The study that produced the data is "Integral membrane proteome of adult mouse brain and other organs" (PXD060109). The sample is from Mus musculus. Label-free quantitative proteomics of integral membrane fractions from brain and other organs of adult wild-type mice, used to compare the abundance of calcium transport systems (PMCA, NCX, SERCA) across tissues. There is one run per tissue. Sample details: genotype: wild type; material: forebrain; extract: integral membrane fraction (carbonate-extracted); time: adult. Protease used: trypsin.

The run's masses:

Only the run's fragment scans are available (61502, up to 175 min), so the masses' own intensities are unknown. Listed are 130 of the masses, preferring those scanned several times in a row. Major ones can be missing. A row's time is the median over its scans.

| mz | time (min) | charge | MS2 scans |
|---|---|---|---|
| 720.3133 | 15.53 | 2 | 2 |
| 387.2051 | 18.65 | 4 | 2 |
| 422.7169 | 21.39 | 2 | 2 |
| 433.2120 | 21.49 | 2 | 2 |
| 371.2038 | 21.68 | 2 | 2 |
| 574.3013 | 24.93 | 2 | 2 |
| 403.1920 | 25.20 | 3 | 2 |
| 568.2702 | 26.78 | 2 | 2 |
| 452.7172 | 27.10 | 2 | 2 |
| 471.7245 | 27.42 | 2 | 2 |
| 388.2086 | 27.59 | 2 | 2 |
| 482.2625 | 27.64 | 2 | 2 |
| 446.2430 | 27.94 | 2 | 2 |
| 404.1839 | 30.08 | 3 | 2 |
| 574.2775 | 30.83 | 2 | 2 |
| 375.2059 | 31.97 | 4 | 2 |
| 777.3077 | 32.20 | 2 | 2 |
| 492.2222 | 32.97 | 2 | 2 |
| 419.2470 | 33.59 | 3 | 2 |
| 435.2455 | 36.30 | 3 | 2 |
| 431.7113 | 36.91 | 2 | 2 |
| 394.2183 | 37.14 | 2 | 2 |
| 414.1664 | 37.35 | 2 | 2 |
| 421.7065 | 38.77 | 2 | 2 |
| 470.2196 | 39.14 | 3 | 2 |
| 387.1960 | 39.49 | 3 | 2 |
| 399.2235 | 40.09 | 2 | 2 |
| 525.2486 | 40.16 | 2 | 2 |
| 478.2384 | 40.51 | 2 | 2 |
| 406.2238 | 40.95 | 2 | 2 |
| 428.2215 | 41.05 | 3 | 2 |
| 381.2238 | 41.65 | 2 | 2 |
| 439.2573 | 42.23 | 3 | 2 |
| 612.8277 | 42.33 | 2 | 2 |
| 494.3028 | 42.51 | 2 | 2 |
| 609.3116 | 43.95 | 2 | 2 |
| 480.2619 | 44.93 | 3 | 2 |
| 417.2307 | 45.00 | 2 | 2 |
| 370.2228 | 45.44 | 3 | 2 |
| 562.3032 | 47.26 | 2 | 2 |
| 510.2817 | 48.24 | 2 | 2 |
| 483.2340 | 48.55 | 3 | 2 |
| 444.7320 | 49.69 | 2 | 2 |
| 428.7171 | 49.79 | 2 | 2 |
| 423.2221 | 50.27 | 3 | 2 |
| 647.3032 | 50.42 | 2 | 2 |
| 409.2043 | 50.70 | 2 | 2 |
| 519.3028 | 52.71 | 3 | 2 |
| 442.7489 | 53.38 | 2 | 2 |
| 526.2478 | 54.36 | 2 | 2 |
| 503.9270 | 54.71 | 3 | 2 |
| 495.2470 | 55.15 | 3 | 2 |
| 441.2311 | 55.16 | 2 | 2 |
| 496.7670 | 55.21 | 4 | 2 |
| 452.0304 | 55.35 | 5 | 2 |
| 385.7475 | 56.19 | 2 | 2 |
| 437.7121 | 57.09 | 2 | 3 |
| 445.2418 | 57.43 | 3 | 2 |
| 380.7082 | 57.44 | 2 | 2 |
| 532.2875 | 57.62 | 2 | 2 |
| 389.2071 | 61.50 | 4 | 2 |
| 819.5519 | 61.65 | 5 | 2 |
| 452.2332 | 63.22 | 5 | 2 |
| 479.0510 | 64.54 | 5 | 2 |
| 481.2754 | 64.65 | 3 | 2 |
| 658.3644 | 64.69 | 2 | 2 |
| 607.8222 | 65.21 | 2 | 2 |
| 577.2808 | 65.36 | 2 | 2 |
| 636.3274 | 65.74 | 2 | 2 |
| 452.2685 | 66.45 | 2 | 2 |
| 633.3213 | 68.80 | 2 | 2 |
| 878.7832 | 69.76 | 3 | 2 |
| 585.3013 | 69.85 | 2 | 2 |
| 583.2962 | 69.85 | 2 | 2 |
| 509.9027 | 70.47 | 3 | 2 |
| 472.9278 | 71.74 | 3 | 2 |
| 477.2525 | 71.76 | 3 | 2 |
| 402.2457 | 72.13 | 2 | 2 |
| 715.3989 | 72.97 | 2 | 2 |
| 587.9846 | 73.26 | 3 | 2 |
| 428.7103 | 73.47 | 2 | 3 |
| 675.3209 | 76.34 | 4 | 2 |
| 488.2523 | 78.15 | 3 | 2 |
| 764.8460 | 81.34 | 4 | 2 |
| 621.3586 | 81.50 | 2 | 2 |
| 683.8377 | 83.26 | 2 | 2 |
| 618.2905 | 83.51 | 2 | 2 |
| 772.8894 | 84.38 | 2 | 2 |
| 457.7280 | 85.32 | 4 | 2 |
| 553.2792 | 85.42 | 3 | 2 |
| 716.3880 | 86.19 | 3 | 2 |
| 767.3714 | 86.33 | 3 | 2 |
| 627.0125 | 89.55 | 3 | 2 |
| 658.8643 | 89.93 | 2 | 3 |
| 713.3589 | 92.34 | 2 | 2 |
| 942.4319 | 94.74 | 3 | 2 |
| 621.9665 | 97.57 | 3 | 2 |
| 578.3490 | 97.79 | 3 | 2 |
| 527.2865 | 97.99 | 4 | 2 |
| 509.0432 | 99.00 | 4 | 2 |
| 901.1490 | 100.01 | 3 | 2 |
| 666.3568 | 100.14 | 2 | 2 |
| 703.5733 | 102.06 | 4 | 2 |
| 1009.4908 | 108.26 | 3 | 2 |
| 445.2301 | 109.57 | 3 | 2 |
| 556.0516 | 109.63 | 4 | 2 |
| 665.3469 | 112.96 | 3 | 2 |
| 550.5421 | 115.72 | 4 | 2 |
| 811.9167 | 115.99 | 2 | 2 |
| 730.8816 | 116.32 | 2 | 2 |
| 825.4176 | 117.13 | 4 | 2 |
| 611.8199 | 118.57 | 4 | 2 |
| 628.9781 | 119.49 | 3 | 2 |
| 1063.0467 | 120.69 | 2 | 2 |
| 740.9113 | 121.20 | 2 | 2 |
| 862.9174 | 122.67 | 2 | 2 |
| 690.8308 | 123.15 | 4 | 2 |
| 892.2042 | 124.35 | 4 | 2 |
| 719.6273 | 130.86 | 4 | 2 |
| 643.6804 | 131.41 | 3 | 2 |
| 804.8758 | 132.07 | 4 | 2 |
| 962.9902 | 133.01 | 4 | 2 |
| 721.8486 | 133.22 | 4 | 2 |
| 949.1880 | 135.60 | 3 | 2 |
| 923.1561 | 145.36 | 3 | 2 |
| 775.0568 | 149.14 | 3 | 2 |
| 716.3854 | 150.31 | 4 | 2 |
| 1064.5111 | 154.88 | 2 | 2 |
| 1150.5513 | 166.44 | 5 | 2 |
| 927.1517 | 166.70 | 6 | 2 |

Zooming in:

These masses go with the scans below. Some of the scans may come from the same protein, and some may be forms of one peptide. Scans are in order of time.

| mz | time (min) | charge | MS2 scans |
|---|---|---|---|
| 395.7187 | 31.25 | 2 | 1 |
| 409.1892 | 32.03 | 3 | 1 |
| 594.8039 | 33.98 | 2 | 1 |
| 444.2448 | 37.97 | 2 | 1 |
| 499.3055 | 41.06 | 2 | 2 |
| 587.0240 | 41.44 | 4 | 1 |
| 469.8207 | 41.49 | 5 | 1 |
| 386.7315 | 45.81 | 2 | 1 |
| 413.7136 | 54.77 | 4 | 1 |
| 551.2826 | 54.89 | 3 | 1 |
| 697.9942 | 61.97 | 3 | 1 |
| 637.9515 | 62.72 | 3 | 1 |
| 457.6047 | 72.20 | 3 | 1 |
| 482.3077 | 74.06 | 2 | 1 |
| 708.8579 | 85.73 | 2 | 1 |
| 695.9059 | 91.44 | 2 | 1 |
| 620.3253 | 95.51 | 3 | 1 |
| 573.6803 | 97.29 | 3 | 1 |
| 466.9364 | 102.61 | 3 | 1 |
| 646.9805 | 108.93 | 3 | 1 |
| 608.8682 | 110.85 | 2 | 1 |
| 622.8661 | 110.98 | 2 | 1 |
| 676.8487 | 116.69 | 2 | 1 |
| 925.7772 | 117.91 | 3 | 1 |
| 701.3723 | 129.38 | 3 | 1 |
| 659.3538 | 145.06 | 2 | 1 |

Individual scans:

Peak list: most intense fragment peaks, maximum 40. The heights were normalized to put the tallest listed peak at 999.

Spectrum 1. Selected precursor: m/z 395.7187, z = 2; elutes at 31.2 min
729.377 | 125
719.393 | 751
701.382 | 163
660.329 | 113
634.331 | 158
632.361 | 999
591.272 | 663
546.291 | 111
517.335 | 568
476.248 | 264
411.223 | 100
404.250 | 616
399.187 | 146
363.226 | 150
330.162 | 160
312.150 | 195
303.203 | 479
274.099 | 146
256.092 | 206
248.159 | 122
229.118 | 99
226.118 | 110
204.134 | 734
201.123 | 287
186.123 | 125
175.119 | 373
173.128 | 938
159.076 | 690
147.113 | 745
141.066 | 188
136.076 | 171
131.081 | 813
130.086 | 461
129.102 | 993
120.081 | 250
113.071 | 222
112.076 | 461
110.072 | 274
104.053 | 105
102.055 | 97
Candidate sequences:
1. ASDLTVGK	confident, 99%
Peak identities: 147.113 y1, 204.134 y2, 303.203 y3, 404.250 y4, 517.335 y5, 632.361 y6, 719.393 y7, 159.076 b2, 129.102 y1-H2O, 130.086 y1-NH3, 186.123 y2-H2O, 701.382 y7-H2O, 141.066 b2-H2O, 256.092 b3-H2O, 131.081 a2, 173.128 internal-TV-CO, 201.123 internal-TV, 229.118 internal-DL

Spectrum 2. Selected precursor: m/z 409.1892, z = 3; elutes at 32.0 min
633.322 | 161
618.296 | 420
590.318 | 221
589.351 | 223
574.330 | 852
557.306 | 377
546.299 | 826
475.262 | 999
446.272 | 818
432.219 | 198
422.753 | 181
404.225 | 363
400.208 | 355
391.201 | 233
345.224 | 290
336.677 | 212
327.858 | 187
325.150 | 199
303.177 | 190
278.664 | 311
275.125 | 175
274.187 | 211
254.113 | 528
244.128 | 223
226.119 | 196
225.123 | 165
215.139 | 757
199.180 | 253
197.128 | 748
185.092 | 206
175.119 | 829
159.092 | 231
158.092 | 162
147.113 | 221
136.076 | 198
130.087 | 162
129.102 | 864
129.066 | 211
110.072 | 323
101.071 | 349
Candidate sequences:
1. HHM[Oxidation]SVWEQR	confident, 99%
Peak identities: 175.119 y1, 303.177 y2, 432.219 y3, 618.296 y4, 275.125 b2, 158.092 y1-NH3, 101.071 immonium Q, 110.072 immonium H, 159.092 immonium W

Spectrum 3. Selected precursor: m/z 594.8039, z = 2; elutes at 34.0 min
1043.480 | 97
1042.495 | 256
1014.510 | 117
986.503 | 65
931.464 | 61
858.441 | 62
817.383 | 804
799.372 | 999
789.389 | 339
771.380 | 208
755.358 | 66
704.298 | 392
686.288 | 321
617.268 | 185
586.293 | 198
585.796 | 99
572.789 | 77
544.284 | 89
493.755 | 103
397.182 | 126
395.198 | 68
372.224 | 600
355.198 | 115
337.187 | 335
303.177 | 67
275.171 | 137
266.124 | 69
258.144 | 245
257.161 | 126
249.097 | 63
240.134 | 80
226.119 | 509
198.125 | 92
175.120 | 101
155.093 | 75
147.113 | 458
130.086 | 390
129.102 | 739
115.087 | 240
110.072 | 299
Candidate sequences:
1. KGFDGTPGGPGAK	probable, 90%
Peak identities: 147.113 y1, 275.171 y3, 372.224 y4, 817.383 b9, 1042.495 b12, 129.102 y1-H2O, 130.086 y1-NH3, 257.161 y3-H2O, 258.144 y3-NH3, 355.198 y4-NH3, 1043.480 y12-NH3, 799.372 b9-H2O, 789.389 a9, 585.796 prec-H2O^2, 586.293 prec-NH3^2, 226.119 internal-PGA

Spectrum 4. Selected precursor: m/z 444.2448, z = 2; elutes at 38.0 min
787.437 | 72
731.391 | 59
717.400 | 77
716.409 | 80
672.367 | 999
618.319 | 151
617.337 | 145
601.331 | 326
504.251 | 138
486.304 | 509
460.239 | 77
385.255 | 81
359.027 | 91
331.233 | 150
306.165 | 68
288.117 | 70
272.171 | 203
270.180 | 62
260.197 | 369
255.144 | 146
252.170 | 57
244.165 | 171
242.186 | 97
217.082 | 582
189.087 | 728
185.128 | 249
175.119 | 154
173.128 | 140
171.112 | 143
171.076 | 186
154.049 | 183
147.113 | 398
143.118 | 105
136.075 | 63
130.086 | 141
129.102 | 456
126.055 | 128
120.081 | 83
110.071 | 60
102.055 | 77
Candidate sequences:
1. K[Formyl]LDQVEK	unlikely, 35%
2. [Formyl]-KLDQVEK	unlikely, 15%
Same sequence; the site is what is uncertain.
Peak identities (first sequence): 147.113 y1, 618.319 y5, 731.391 y6, 270.180 b2, 130.086 y1-NH3, 252.170 b2-H2O, 129.102 a1, 242.186 a2, 102.055 immonium E

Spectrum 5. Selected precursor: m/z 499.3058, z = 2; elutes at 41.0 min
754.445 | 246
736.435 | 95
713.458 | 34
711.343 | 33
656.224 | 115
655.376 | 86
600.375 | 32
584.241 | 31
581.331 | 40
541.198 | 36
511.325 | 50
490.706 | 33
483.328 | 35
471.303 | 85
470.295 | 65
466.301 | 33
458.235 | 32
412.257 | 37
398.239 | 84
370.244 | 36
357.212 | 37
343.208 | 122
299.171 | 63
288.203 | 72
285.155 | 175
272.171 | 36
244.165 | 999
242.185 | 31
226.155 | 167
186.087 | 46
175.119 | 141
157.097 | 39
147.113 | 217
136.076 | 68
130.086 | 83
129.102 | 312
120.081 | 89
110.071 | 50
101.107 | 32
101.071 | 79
Candidate sequences:
1. VGQLLKDPK	confident, 99%
Peak identities: 147.113 y1, 244.165 y2, 600.375 y5, 713.458 y6, 157.097 b2, 285.155 b3, 398.239 b4, 511.325 b5, 754.445 b7, 130.086 y1-NH3, 226.155 y2-H2O, 412.257 y7-H2O^2, 736.435 b7-H2O, 129.102 a2, 370.244 a4, 483.328 a5, 186.087 internal-GQ, 242.185 internal-LK, 299.171 internal-GQL, 357.212 internal-LKD, 470.295 internal-LLKD, 101.071 immonium Q, 101.107 immonium K

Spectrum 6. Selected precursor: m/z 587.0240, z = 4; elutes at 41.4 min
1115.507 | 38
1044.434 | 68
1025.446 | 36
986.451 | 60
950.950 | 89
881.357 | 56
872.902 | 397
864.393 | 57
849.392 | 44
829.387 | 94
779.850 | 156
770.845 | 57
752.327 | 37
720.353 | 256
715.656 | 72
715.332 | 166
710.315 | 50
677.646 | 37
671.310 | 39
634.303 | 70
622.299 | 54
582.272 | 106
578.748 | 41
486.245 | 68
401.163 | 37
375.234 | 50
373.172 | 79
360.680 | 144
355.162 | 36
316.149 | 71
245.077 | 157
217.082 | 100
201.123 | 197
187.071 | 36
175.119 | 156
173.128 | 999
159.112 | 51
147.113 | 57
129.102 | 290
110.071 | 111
Candidate sequences:
1. SLDEGVSVEGEKEHEPHSSHR	confident, 99%
Peak identities: 175.119 y1, 486.245 y4, 720.353 y6, 360.680 y6^2, 849.392 y7, 986.451 y8, 1115.507 y9, 622.299 y10^2, 715.332 y12^2, 779.850 y13^2, 829.387 y14^2, 872.902 y15^2, 582.272 y15^3, 950.950 y17^2, 634.303 y17^3, 715.656 y19^3, 201.123 b2, 316.149 b3, 770.845 y13-H2O^2, 864.393 y15-NH3^2, 671.310 b13-H2O^2, 173.128 a2, 187.071 internal-EG, 217.082 internal-DE-CO, 245.077 internal-DE, 373.172 internal-EGVS, 401.163 internal-DEGV, 110.071 immonium H

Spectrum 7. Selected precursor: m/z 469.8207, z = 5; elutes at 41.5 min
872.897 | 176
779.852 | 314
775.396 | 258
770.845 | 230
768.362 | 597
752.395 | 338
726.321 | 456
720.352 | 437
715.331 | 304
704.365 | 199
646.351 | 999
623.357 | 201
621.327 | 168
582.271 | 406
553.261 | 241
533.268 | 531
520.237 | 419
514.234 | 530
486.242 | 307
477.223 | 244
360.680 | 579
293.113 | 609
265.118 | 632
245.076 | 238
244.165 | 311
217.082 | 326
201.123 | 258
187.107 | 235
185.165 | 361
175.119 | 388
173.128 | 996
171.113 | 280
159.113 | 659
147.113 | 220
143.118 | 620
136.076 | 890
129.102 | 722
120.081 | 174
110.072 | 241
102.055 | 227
Same neutral mass as scan 6, at another charge and at about the same time. Shared peaks include that scan's y1, y4, y6, y6^2, y12^2, y13^2, y15^2 and y15^3.
Candidate sequences:
1. SLDEGVSVEGEKEHEPHSSHR	probable, 90%
Peak identities: 175.119 y1, 486.242 y4, 720.352 y6, 360.680 y6^2, 715.331 y12^2, 477.223 y12^3, 779.852 y13^2, 520.237 y13^3, 553.261 y14^3, 872.897 y15^2, 582.271 y15^3, 201.123 b2, 770.845 y13-H2O^2, 173.128 a2, 102.055 immonium E, 110.072 immonium H

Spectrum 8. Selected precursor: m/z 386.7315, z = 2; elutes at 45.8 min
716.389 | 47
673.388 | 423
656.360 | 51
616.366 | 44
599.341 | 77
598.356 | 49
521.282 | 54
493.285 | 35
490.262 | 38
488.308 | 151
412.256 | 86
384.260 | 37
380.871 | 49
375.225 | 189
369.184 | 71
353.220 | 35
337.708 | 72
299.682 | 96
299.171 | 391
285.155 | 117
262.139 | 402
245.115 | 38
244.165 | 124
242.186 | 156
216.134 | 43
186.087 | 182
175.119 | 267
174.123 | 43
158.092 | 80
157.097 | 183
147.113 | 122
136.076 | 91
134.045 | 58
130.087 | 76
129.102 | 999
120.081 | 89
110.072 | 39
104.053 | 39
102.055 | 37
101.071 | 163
Compared with scan 5, the neutral mass is about 225.15 Da lighter. Recurring here: that scan's b2 and b3. Moved by the same mass: that scan's y5 to 375.225 (y3 here), y6 to 488.308 (y4 here).
Candidate sequences:
1. VGQLLKD	confident, 99%
Peak identities: 134.045 y1, 262.139 y2, 375.225 y3, 488.308 y4, 616.366 y5, 673.388 y6, 157.097 b2, 285.155 b3, 245.115 y2-NH3, 598.356 y5-H2O, 599.341 y5-NH3, 299.682 y5-H2O^2, 656.360 y6-NH3, 129.102 a2, 158.092 internal-GQ-CO, 186.087 internal-GQ, 242.186 internal-LK, 299.171 internal-GQL, 412.256 internal-GQLL, 101.071 immonium Q

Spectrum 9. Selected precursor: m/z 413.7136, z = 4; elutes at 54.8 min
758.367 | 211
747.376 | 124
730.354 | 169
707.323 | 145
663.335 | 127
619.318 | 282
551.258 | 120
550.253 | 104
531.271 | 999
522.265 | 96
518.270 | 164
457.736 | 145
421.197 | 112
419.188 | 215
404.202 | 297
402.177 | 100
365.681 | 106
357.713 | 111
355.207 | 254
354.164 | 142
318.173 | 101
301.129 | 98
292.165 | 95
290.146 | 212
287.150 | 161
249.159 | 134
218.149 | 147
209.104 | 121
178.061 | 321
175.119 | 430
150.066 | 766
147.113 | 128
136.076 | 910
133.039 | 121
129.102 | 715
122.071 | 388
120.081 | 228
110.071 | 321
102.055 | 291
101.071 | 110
Candidate sequences:
1. LYKEELEQTYHAK	confident, 99%
Peak identities: 147.113 y1, 218.149 y2, 355.207 y3, 518.270 y4, 619.318 y5, 747.376 y6, 663.335 b5, 129.102 y1-H2O, 730.354 y6-NH3, 365.681 y6-NH3^2, 551.258 y9-NH3^2, 249.159 a2, 402.177 internal-TYH, 550.253 internal-YKEE, 101.071 immonium Q, 102.055 immonium E, 110.071 immonium H, 136.076 immonium Y

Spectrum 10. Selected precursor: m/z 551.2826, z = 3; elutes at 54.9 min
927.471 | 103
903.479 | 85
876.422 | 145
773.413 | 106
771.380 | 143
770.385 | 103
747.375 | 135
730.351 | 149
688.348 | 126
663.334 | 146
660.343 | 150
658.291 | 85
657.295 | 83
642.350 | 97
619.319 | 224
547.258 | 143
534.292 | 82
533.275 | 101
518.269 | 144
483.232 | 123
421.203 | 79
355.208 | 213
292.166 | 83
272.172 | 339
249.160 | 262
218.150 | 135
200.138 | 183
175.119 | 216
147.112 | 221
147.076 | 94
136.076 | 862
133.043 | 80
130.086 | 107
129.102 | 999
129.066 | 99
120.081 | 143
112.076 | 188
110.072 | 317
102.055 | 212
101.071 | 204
The same neutral mass as scan 9, at another charge and at about the same time. The peaks in common include that scan's b5, y1, y2, y3, y4, y5 and y6.
Candidate sequences:
1. LYKEELEQTYHAK	confident, 99%
Peak identities: 147.112 y1, 218.150 y2, 355.208 y3, 518.269 y4, 619.319 y5, 747.375 y6, 876.422 y7, 688.348 y11^2, 534.292 b4, 663.334 b5, 129.102 y1-H2O, 130.086 y1-NH3, 200.138 y2-H2O, 730.351 y6-NH3, 249.160 a2, 292.166 internal-YK, 101.071 immonium Q, 102.055 immonium E, 110.072 immonium H, 136.076 immonium Y

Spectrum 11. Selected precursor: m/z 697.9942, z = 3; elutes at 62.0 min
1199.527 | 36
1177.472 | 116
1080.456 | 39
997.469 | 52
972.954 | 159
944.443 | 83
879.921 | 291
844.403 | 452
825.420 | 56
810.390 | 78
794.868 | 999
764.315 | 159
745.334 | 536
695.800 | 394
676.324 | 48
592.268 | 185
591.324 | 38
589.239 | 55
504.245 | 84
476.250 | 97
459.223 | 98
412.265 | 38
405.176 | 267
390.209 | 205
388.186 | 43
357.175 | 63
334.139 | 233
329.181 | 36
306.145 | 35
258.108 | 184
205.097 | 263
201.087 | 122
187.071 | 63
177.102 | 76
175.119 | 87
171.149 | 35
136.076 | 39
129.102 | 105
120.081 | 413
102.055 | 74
Candidate sequences:
1. FGEAVVVGRPGSGDGDSDQSR	confident, 99%
Peak identities: 175.119 y1, 390.209 y3, 592.268 y5, 764.315 y7, 1177.472 y12, 589.239 y12^2, 695.800 y14^2, 745.334 y15^2, 794.868 y16^2, 844.403 y17^2, 879.921 y18^2, 944.443 y19^2, 972.954 y20^2, 205.097 b2, 334.139 b3, 405.176 b4, 504.245 b5, 177.102 a2, 306.145 a3, 476.250 a5, 187.071 internal-GE, 201.087 internal-EA, 258.108 internal-GEA, 357.175 internal-GEAV, 412.265 internal-VVGR, 102.055 immonium E, 120.081 immonium F

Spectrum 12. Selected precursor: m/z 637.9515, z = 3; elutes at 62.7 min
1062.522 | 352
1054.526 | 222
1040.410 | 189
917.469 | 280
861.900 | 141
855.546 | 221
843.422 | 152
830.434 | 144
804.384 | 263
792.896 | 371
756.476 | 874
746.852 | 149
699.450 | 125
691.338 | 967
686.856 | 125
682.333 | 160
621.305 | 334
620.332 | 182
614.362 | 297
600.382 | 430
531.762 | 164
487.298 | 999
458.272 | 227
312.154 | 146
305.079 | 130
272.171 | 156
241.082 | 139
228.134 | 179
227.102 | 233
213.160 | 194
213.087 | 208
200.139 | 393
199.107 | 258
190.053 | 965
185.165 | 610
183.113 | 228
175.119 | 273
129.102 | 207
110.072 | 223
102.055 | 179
Candidate sequences:
1. [Acetyl]-M[Oxidation]DPEPTEHSTDGVSVPR	confident, 99%
Peak identities: 175.119 y1, 272.171 y2, 458.272 y4, 614.362 y6, 830.434 y8, 917.469 y9, 1054.526 y10, 691.338 y13^2, 804.384 y15^2, 861.900 y16^2, 190.053 b1, 305.079 b2, 682.333 y13-H2O^2, 746.852 y14-H2O^2, 241.082 b2-CH4SO, 102.055 immonium E, 110.072 immonium H
Looks chimeric with: QVTPDGESDEVGVIPSKR (3+, m/z 638.33): 228.134 b2, 487.298 y4, 600.382 y5, 699.450 y6, 756.476 y7, 855.546 y8

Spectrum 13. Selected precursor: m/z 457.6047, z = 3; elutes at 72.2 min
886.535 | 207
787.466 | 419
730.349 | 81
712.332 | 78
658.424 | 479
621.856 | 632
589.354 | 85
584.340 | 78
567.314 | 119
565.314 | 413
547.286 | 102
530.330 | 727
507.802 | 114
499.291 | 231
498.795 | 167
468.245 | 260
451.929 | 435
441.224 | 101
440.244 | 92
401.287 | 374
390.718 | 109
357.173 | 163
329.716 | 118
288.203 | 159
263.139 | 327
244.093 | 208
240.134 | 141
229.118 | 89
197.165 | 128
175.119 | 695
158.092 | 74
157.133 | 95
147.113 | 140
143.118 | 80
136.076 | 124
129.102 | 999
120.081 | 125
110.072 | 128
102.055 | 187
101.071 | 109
Candidate sequences:
1. KLDQVEKELLR	confident, 99%
Peak identities: 175.119 y1, 288.203 y2, 401.287 y3, 530.330 y4, 658.424 y5, 329.716 y5^2, 787.466 y6, 886.535 y7, 507.802 y8^2, 565.314 y9^2, 621.856 y10^2, 584.340 b5, 158.092 y1-NH3, 498.795 y8-H2O^2, 499.291 y8-NH3^2, 468.245 b4-NH3, 567.314 b5-NH3, 451.929 prec-NH3^3, 229.118 internal-LD, 244.093 internal-DQ, 101.071 immonium Q, 102.055 immonium E

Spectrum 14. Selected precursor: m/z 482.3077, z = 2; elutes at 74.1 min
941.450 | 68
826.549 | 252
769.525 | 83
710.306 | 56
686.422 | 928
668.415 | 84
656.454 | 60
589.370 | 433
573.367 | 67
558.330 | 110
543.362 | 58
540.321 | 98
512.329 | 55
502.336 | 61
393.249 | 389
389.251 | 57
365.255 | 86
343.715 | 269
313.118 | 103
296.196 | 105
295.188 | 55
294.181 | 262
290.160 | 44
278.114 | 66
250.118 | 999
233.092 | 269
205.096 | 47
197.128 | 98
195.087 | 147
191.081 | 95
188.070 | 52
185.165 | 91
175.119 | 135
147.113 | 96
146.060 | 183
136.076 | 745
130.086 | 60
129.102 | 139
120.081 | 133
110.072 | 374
Candidate sequences:
1. HGLLVGIVR	confident, 99%
Peak identities: 175.119 y1, 543.362 y5, 769.525 y7, 826.549 y8, 195.087 b2, 290.160 b3-H2O, 110.072 immonium H

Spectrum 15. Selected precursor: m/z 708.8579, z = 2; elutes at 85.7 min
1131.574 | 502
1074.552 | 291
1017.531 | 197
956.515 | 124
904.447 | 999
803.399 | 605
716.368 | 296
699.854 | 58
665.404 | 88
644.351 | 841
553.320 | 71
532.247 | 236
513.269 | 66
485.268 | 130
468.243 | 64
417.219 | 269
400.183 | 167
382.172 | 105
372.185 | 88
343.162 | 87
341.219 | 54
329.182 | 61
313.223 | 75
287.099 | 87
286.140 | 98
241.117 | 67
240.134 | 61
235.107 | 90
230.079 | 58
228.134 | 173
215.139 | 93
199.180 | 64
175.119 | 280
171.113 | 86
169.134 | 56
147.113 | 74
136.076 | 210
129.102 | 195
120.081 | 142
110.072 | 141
Candidate sequences:
1. GDIGGLTSALDNQR	confident, 99%
Peak identities: 175.119 y1, 417.219 y3, 532.247 y4, 716.368 y6, 803.399 y7, 904.447 y8, 1017.531 y9, 1074.552 y10, 1131.574 y11, 286.140 b3, 343.162 b4, 400.183 b5, 513.269 b6, 382.172 b5-H2O, 372.185 a5, 485.268 a6, 699.854 prec-H2O^2, 171.113 internal-IG, 215.139 internal-LT, 228.134 internal-IGG, 230.079 internal-DN, 329.182 internal-GGLT, 341.219 internal-IGGL

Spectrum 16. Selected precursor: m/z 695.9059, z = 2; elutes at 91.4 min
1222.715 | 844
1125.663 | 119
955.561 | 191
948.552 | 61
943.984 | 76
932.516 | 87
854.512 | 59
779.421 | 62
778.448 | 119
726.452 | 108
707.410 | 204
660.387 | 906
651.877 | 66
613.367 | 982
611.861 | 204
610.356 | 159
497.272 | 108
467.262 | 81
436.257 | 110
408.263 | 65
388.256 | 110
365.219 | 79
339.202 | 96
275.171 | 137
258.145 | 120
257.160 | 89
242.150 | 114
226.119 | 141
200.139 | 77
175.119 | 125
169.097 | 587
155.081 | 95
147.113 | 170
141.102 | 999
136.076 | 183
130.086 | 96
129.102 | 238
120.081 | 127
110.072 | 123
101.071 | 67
Candidate sequences:
1. APGLPVASGPGRRR	likely, 75%
Peak identities: 175.119 y1, 955.561 y9, 1222.715 y12, 611.861 y12^2, 660.387 y13^2, 169.097 b2, 226.119 b3, 339.202 b4, 436.257 b5, 651.877 y13-NH3^2, 141.102 a2, 408.263 a5, 155.081 internal-PG, 258.145 internal-VAS, 365.219 internal-PGLP

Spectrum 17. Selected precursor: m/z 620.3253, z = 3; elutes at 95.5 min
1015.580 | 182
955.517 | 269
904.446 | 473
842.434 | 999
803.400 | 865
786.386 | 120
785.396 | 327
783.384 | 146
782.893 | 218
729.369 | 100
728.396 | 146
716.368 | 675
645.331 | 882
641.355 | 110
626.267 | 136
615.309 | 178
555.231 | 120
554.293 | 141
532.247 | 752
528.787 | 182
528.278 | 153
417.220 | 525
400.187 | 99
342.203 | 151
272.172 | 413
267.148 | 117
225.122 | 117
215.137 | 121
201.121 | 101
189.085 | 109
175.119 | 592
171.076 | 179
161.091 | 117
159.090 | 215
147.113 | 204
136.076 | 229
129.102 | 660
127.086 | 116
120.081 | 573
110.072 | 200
Compared with scan 15, the neutral mass is about 442.25 Da heavier. Shared peaks include scan 15's y1, y3, y4, y6, y7 and y8. Moved by the same mass: that scan's b3 to 728.396 (b8 here), b5 to 842.434 (b10 here), b6 to 955.517 (b11 here).
Candidate sequences:
1. GGSLKGDIGGLTSALDNQR	confident, 99%
Peak identities: 175.119 y1, 417.220 y3, 532.247 y4, 645.331 y5, 716.368 y6, 803.400 y7, 904.446 y8, 615.309 b7, 728.396 b8, 842.434 b10, 955.517 b11, 528.787 b12^2, 785.396 y7-H2O, 161.091 internal-TS-CO, 171.076 internal-TS-H2O, 189.085 internal-TS, 201.121 internal-SL, 215.137 internal-LT

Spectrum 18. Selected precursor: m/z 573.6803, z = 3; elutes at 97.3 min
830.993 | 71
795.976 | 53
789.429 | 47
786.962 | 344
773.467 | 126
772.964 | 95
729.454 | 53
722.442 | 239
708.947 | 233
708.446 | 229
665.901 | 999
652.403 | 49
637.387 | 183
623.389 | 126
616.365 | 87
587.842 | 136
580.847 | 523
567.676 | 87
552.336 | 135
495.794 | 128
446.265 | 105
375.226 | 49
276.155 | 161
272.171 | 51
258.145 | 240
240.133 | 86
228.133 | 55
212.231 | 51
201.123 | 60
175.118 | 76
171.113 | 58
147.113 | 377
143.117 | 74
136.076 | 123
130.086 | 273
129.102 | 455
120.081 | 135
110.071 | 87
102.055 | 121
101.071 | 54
Candidate sequences:
1. RPRPIEGLALGLGLEK	confident, 99%
Peak identities: 147.113 y1, 276.155 y2, 446.265 y4, 616.365 y6, 729.454 y7, 375.226 b6^2, 495.794 b9^2, 552.336 b10^2, 580.847 b11^2, 637.387 b12^2, 665.901 b13^2, 722.442 b14^2, 786.962 b15^2, 129.102 y1-H2O, 130.086 y1-NH3, 258.145 y2-H2O, 772.964 y15-H2O^2, 789.429 b7-NH3, 567.676 prec-H2O^3, 143.117 internal-GL-CO, 171.113 internal-GL, 228.133 internal-GLG, 102.055 immonium E, 773.467 y15-H2O^2+i

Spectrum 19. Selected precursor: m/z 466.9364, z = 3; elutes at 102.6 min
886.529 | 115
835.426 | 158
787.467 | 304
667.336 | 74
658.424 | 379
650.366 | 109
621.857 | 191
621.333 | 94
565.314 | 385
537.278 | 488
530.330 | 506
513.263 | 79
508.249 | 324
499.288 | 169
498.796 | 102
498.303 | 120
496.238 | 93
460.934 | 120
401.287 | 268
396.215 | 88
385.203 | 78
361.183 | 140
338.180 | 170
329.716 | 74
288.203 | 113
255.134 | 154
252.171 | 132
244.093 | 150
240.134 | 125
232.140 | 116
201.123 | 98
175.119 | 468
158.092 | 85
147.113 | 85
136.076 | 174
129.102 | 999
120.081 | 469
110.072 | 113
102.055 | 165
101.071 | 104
Compared with scan 13, the neutral mass is about 28.00 Da heavier. The peaks in common include scan 13's y3, y4, y5, y5^2, y6, y7, y9^2 and y10^2.
Candidate sequences:
1. [Formyl]-KLDQVEKELLR	probable, 85%
Peak identities: 175.119 y1, 288.203 y2, 401.287 y3, 530.330 y4, 658.424 y5, 329.716 y5^2, 787.467 y6, 886.529 y7, 565.314 y9^2, 621.857 y10^2, 513.263 b4, 158.092 y1-NH3, 498.796 y8-H2O^2, 499.288 y8-NH3^2, 252.171 b2-H2O, 496.238 b4-NH3, 129.102 a1, 460.934 prec-H2O^3, 244.093 internal-DQ, 101.071 immonium Q, 102.055 immonium E

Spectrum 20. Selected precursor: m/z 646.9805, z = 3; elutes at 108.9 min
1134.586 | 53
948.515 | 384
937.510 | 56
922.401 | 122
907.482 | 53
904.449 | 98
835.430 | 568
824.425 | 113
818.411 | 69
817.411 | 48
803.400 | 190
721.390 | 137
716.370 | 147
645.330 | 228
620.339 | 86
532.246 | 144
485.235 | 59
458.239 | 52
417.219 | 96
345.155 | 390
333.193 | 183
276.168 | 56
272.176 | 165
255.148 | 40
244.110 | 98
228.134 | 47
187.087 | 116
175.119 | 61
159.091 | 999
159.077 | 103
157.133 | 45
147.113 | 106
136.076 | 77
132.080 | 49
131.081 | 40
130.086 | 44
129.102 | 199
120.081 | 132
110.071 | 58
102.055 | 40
Against scan 17, this peptide measures about 79.97 Da heavier. Shared peaks include that scan's y1, y3, y4, y5, y6, y7 and y8. Moved by the same mass: scan 17's b10 to 922.401.
Candidate sequences:
1. GGS[Phospho]LKGDIGGLTSALDNQR	likely, 75%
Peak identities: 175.119 y1, 417.219 y3, 532.246 y4, 645.330 y5, 716.370 y6, 803.400 y7, 904.449 y8, 922.401 b10, 824.425 b10-H3PO4, 937.510 b11-H3PO4, 228.134 internal-IGG

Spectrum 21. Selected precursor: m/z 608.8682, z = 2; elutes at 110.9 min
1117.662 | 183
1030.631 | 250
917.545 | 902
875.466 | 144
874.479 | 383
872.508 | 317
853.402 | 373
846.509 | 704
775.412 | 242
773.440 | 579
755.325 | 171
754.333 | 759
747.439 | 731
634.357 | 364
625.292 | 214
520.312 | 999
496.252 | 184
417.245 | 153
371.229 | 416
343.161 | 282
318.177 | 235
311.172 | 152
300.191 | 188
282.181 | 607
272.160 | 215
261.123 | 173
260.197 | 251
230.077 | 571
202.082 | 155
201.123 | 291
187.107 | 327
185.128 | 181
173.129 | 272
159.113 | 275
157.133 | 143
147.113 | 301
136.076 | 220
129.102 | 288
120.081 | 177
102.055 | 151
Candidate sequences:
1. VSLAVLNPYIK	confident, 99%
Peak identities: 147.113 y1, 260.197 y2, 520.312 y4, 634.357 y5, 747.439 y6, 846.509 y7, 917.545 y8, 1030.631 y9, 1117.662 y10, 187.107 b2, 300.191 b3, 371.229 b4, 129.102 y1-H2O, 282.181 b3-H2O, 159.113 a2, 157.133 internal-LA-CO, 173.129 internal-SL-CO, 185.128 internal-LA, 201.123 internal-SL, 261.123 internal-PY, 272.160 internal-SLA, 136.076 immonium Y
Looks chimeric with: NDIVNMLVGNK (2+, m/z 608.82): 230.077 b2, 318.177 y3, 343.161 b3, 417.245 y4, 775.412 y7, 874.479 y8

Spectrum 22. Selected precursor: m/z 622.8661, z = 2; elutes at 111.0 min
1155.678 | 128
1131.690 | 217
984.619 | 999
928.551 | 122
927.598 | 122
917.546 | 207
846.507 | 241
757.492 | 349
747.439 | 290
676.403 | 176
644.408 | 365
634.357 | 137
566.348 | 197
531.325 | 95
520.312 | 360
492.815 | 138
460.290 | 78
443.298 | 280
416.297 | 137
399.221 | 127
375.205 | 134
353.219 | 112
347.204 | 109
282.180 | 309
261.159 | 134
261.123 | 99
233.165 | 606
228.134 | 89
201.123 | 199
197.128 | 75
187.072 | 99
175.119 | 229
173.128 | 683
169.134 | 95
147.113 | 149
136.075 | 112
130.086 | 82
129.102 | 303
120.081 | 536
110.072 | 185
Compared with scan 21, this peptide measures about 28.00 Da heavier. The peaks in common include that scan's y1, y4, y5, y6, y7 and y8. Shifted by that mass: that scan's b4 to 399.221.
Candidate sequences:
1. [Formyl]-VSLAVLNPYIK	likely, 75%
2. VS[Formyl]LAVLNPYIK	unlikely, 15%
Same sequence; the site is what is uncertain.
Peak identities (first sequence): 147.113 y1, 520.312 y4, 634.357 y5, 747.439 y6, 846.507 y7, 917.546 y8, 399.221 b4, 129.102 y1-H2O, 130.086 y1-NH3, 136.075 immonium Y

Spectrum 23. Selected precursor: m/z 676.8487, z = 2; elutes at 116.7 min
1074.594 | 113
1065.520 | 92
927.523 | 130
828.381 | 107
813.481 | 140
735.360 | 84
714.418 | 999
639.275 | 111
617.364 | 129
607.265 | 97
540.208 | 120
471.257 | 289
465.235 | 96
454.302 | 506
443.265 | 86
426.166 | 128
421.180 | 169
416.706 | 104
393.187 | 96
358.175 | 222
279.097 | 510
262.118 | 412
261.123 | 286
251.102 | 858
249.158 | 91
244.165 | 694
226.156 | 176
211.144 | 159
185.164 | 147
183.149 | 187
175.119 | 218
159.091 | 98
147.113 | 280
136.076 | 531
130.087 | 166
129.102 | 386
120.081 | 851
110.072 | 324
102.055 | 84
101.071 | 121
Candidate sequences:
1. DYFNVPYPLPK	confident, 99%
Peak identities: 147.113 y1, 244.165 y2, 454.302 y4, 617.364 y5, 714.418 y6, 813.481 y7, 927.523 y8, 1074.594 y9, 279.097 b2, 426.166 b3, 540.208 b4, 639.275 b5, 129.102 y1-H2O, 130.087 y1-NH3, 226.156 y2-H2O, 251.102 a2, 183.149 internal-PL-CO, 211.144 internal-PL, 261.123 internal-PY, 262.118 internal-FN, 358.175 internal-PYP, 471.257 internal-PYPL, 120.081 immonium F, 136.076 immonium Y

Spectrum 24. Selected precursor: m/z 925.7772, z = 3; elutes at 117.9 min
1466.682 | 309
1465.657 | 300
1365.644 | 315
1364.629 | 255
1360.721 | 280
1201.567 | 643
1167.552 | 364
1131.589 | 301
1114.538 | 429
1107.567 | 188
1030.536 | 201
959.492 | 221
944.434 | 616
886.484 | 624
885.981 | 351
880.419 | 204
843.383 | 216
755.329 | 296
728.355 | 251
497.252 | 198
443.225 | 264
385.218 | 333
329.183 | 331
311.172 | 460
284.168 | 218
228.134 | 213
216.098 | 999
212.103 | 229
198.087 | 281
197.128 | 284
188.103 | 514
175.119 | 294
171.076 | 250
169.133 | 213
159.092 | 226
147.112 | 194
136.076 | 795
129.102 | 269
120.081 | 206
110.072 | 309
Candidate sequences:
1. NTLNPVWNEELTYSGITDDDITHK	confident, 99%
Peak identities: 147.112 y1, 284.168 y2, 385.218 y3, 728.355 y6, 843.383 y7, 944.434 y8, 1114.538 y10, 1201.567 y11, 1364.629 y12, 216.098 b2, 329.183 b3, 443.225 b4, 129.102 y1-H2O, 198.087 b2-H2O, 311.172 b3-H2O, 188.103 a2, 169.133 internal-PV-CO, 197.128 internal-PV, 212.103 internal-NP, 228.134 internal-LN, 497.252 internal-NPVW, 755.329 internal-PVWNEE, 110.072 immonium H, 136.076 immonium Y, 159.092 immonium W, 1365.644 y12+i

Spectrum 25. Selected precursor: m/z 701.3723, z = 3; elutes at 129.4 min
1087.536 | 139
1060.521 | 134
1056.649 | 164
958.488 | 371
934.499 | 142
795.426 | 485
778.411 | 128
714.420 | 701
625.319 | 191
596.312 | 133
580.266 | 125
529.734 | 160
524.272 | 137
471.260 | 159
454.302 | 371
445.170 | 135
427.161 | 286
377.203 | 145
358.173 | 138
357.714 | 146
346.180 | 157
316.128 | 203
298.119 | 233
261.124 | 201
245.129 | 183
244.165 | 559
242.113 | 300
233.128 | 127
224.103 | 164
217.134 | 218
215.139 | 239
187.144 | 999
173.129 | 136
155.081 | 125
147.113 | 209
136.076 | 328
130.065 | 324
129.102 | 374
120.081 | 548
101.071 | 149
Relative to scan 23, the neutral mass is about 749.41 Da heavier. Shared peaks include that scan's y1, y2, y4 and y6.
Candidate sequences:
1. TLPFYKDYFNVPYPLPK	probable, 90%
Peak identities: 147.113 y1, 244.165 y2, 454.302 y4, 714.420 y6, 357.714 y6^2, 215.139 b2, 129.102 y1-H2O, 187.144 a2, 217.134 internal-PF-CO, 233.128 internal-PY-CO, 245.129 internal-PF, 261.124 internal-PY, 358.173 internal-PYP, 471.260 internal-PYPL, 120.081 immonium F, 136.076 immonium Y

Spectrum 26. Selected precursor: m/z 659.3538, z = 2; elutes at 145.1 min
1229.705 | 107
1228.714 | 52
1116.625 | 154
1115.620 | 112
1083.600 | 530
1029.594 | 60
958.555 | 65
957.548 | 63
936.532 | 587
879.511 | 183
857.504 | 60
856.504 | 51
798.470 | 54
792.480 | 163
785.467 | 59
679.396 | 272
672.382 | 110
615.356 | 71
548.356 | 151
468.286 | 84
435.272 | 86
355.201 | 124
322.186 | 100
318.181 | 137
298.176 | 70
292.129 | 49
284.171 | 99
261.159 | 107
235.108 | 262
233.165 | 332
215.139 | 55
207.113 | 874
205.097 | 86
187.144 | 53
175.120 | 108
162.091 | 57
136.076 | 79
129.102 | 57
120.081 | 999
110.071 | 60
Candidate sequences:
1. SFFGSLMLLFR	confident, 99%
Peak identities: 175.120 y1, 322.186 y2, 435.272 y3, 548.356 y4, 679.396 y5, 792.480 y6, 879.511 y7, 936.532 y8, 1083.600 y9, 235.108 b2, 207.113 a2, 205.097 internal-FG, 292.129 internal-FGS, 120.081 immonium F
Looks chimeric with: LFGLTTILSATALGFLAHK (3+, m/z 658.72): 261.159 b2, 284.171 y2, 318.181 b3, 672.382 y6, 785.467 y7, 856.504 y8, 957.548 y9, 1115.620 y11

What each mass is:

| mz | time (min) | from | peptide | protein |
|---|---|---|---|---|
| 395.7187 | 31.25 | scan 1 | ASDLTVGK | Cacna1e |
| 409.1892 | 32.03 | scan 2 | HHM[Oxidation]SVWEQR | Cacna1e |
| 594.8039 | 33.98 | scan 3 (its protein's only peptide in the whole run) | KGFDGTPGGPGAK | Col4a3 (rests on one peptide) |
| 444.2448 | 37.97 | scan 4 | K[Formyl]LDQVEK (only a guess) | Atp5po, if the peptide is right |
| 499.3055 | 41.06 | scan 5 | VGQLLKDPK | Atp5po |
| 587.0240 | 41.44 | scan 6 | SLDEGVSVEGEKEHEPHSSHR | Cacna1e |
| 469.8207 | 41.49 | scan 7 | SLDEGVSVEGEKEHEPHSSHR | Cacna1e |
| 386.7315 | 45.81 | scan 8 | VGQLLKD | Atp5po |
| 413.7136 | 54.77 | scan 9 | LYKEELEQTYHAK | Lmnb1 |
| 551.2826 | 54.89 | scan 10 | LYKEELEQTYHAK | Lmnb1 |
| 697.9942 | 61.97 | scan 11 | FGEAVVVGRPGSGDGDSDQSR | Cacna1e |
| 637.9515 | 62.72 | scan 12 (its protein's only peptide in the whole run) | [Acetyl]-M[Oxidation]DPEPTEHSTDGVSVPR | Slc3a2 (rests on one peptide) |
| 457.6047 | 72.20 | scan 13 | KLDQVEKELLR | Atp5po |
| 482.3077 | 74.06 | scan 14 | HGLLVGIVR | Doc2a |
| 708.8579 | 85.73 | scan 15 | GDIGGLTSALDNQR | Cacna1e |
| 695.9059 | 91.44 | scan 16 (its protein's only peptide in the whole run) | APGLPVASGPGRRR (uncertain) | Hs3st6, if the peptide is right (rests on one peptide) |
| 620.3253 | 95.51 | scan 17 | GGSLKGDIGGLTSALDNQR | Cacna1e |
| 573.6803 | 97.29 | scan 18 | RPRPIEGLALGLGLEK | Cacna1e |
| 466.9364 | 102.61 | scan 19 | [Formyl]-KLDQVEKELLR | Atp5po |
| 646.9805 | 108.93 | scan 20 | GGS[Phospho]LKGDIGGLTSALDNQR (uncertain) | Cacna1e, if the peptide is right |
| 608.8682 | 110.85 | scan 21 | VSLAVLNPYIK | Atp5po |
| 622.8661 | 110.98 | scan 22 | [Formyl]-VSLAVLNPYIK (site uncertain) | Atp5po |
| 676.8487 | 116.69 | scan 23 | DYFNVPYPLPK | Npepps |
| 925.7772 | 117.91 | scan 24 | NTLNPVWNEELTYSGITDDDITHK | Doc2a |
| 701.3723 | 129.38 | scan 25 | TLPFYKDYFNVPYPLPK | Npepps |
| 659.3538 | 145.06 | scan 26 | SFFGSLMLLFR | Cacna1e |

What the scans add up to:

- Scans 1, 2, 6, 7, 11, 15, 17, 18 and 26: 8 peptides of Voltage-dependent R-type calcium channel subunit alpha-1E (Cacna1e, Q61290). These scans cover residues 4-24, 774-782, 830-845, 854-872, 948-968, 1651-1661 and 1863-1870 of its 2272 residues. Scan 20 may belong here too.
- Scans 5, 8, 13, 19, 21 and 22: 4 peptides of ATP synthase peripheral stalk subunit OSCP, mitochondrial (Atp5po, Q9DB20). These scans cover residues 54-84 of its 213 residues. Scan 4 may belong here too.
- Scans 14 and 24: 2 peptides of Double C2-like domain-containing protein alpha (Doc2a, Q7TNF0). These scans cover residues 155-178 and 271-279 of its 405 residues.
- Scans 23 and 25: 2 peptides of Puromycin-sensitive aminopeptidase (Npepps, Q11011). These scans cover residues 289-305 of its 920 residues.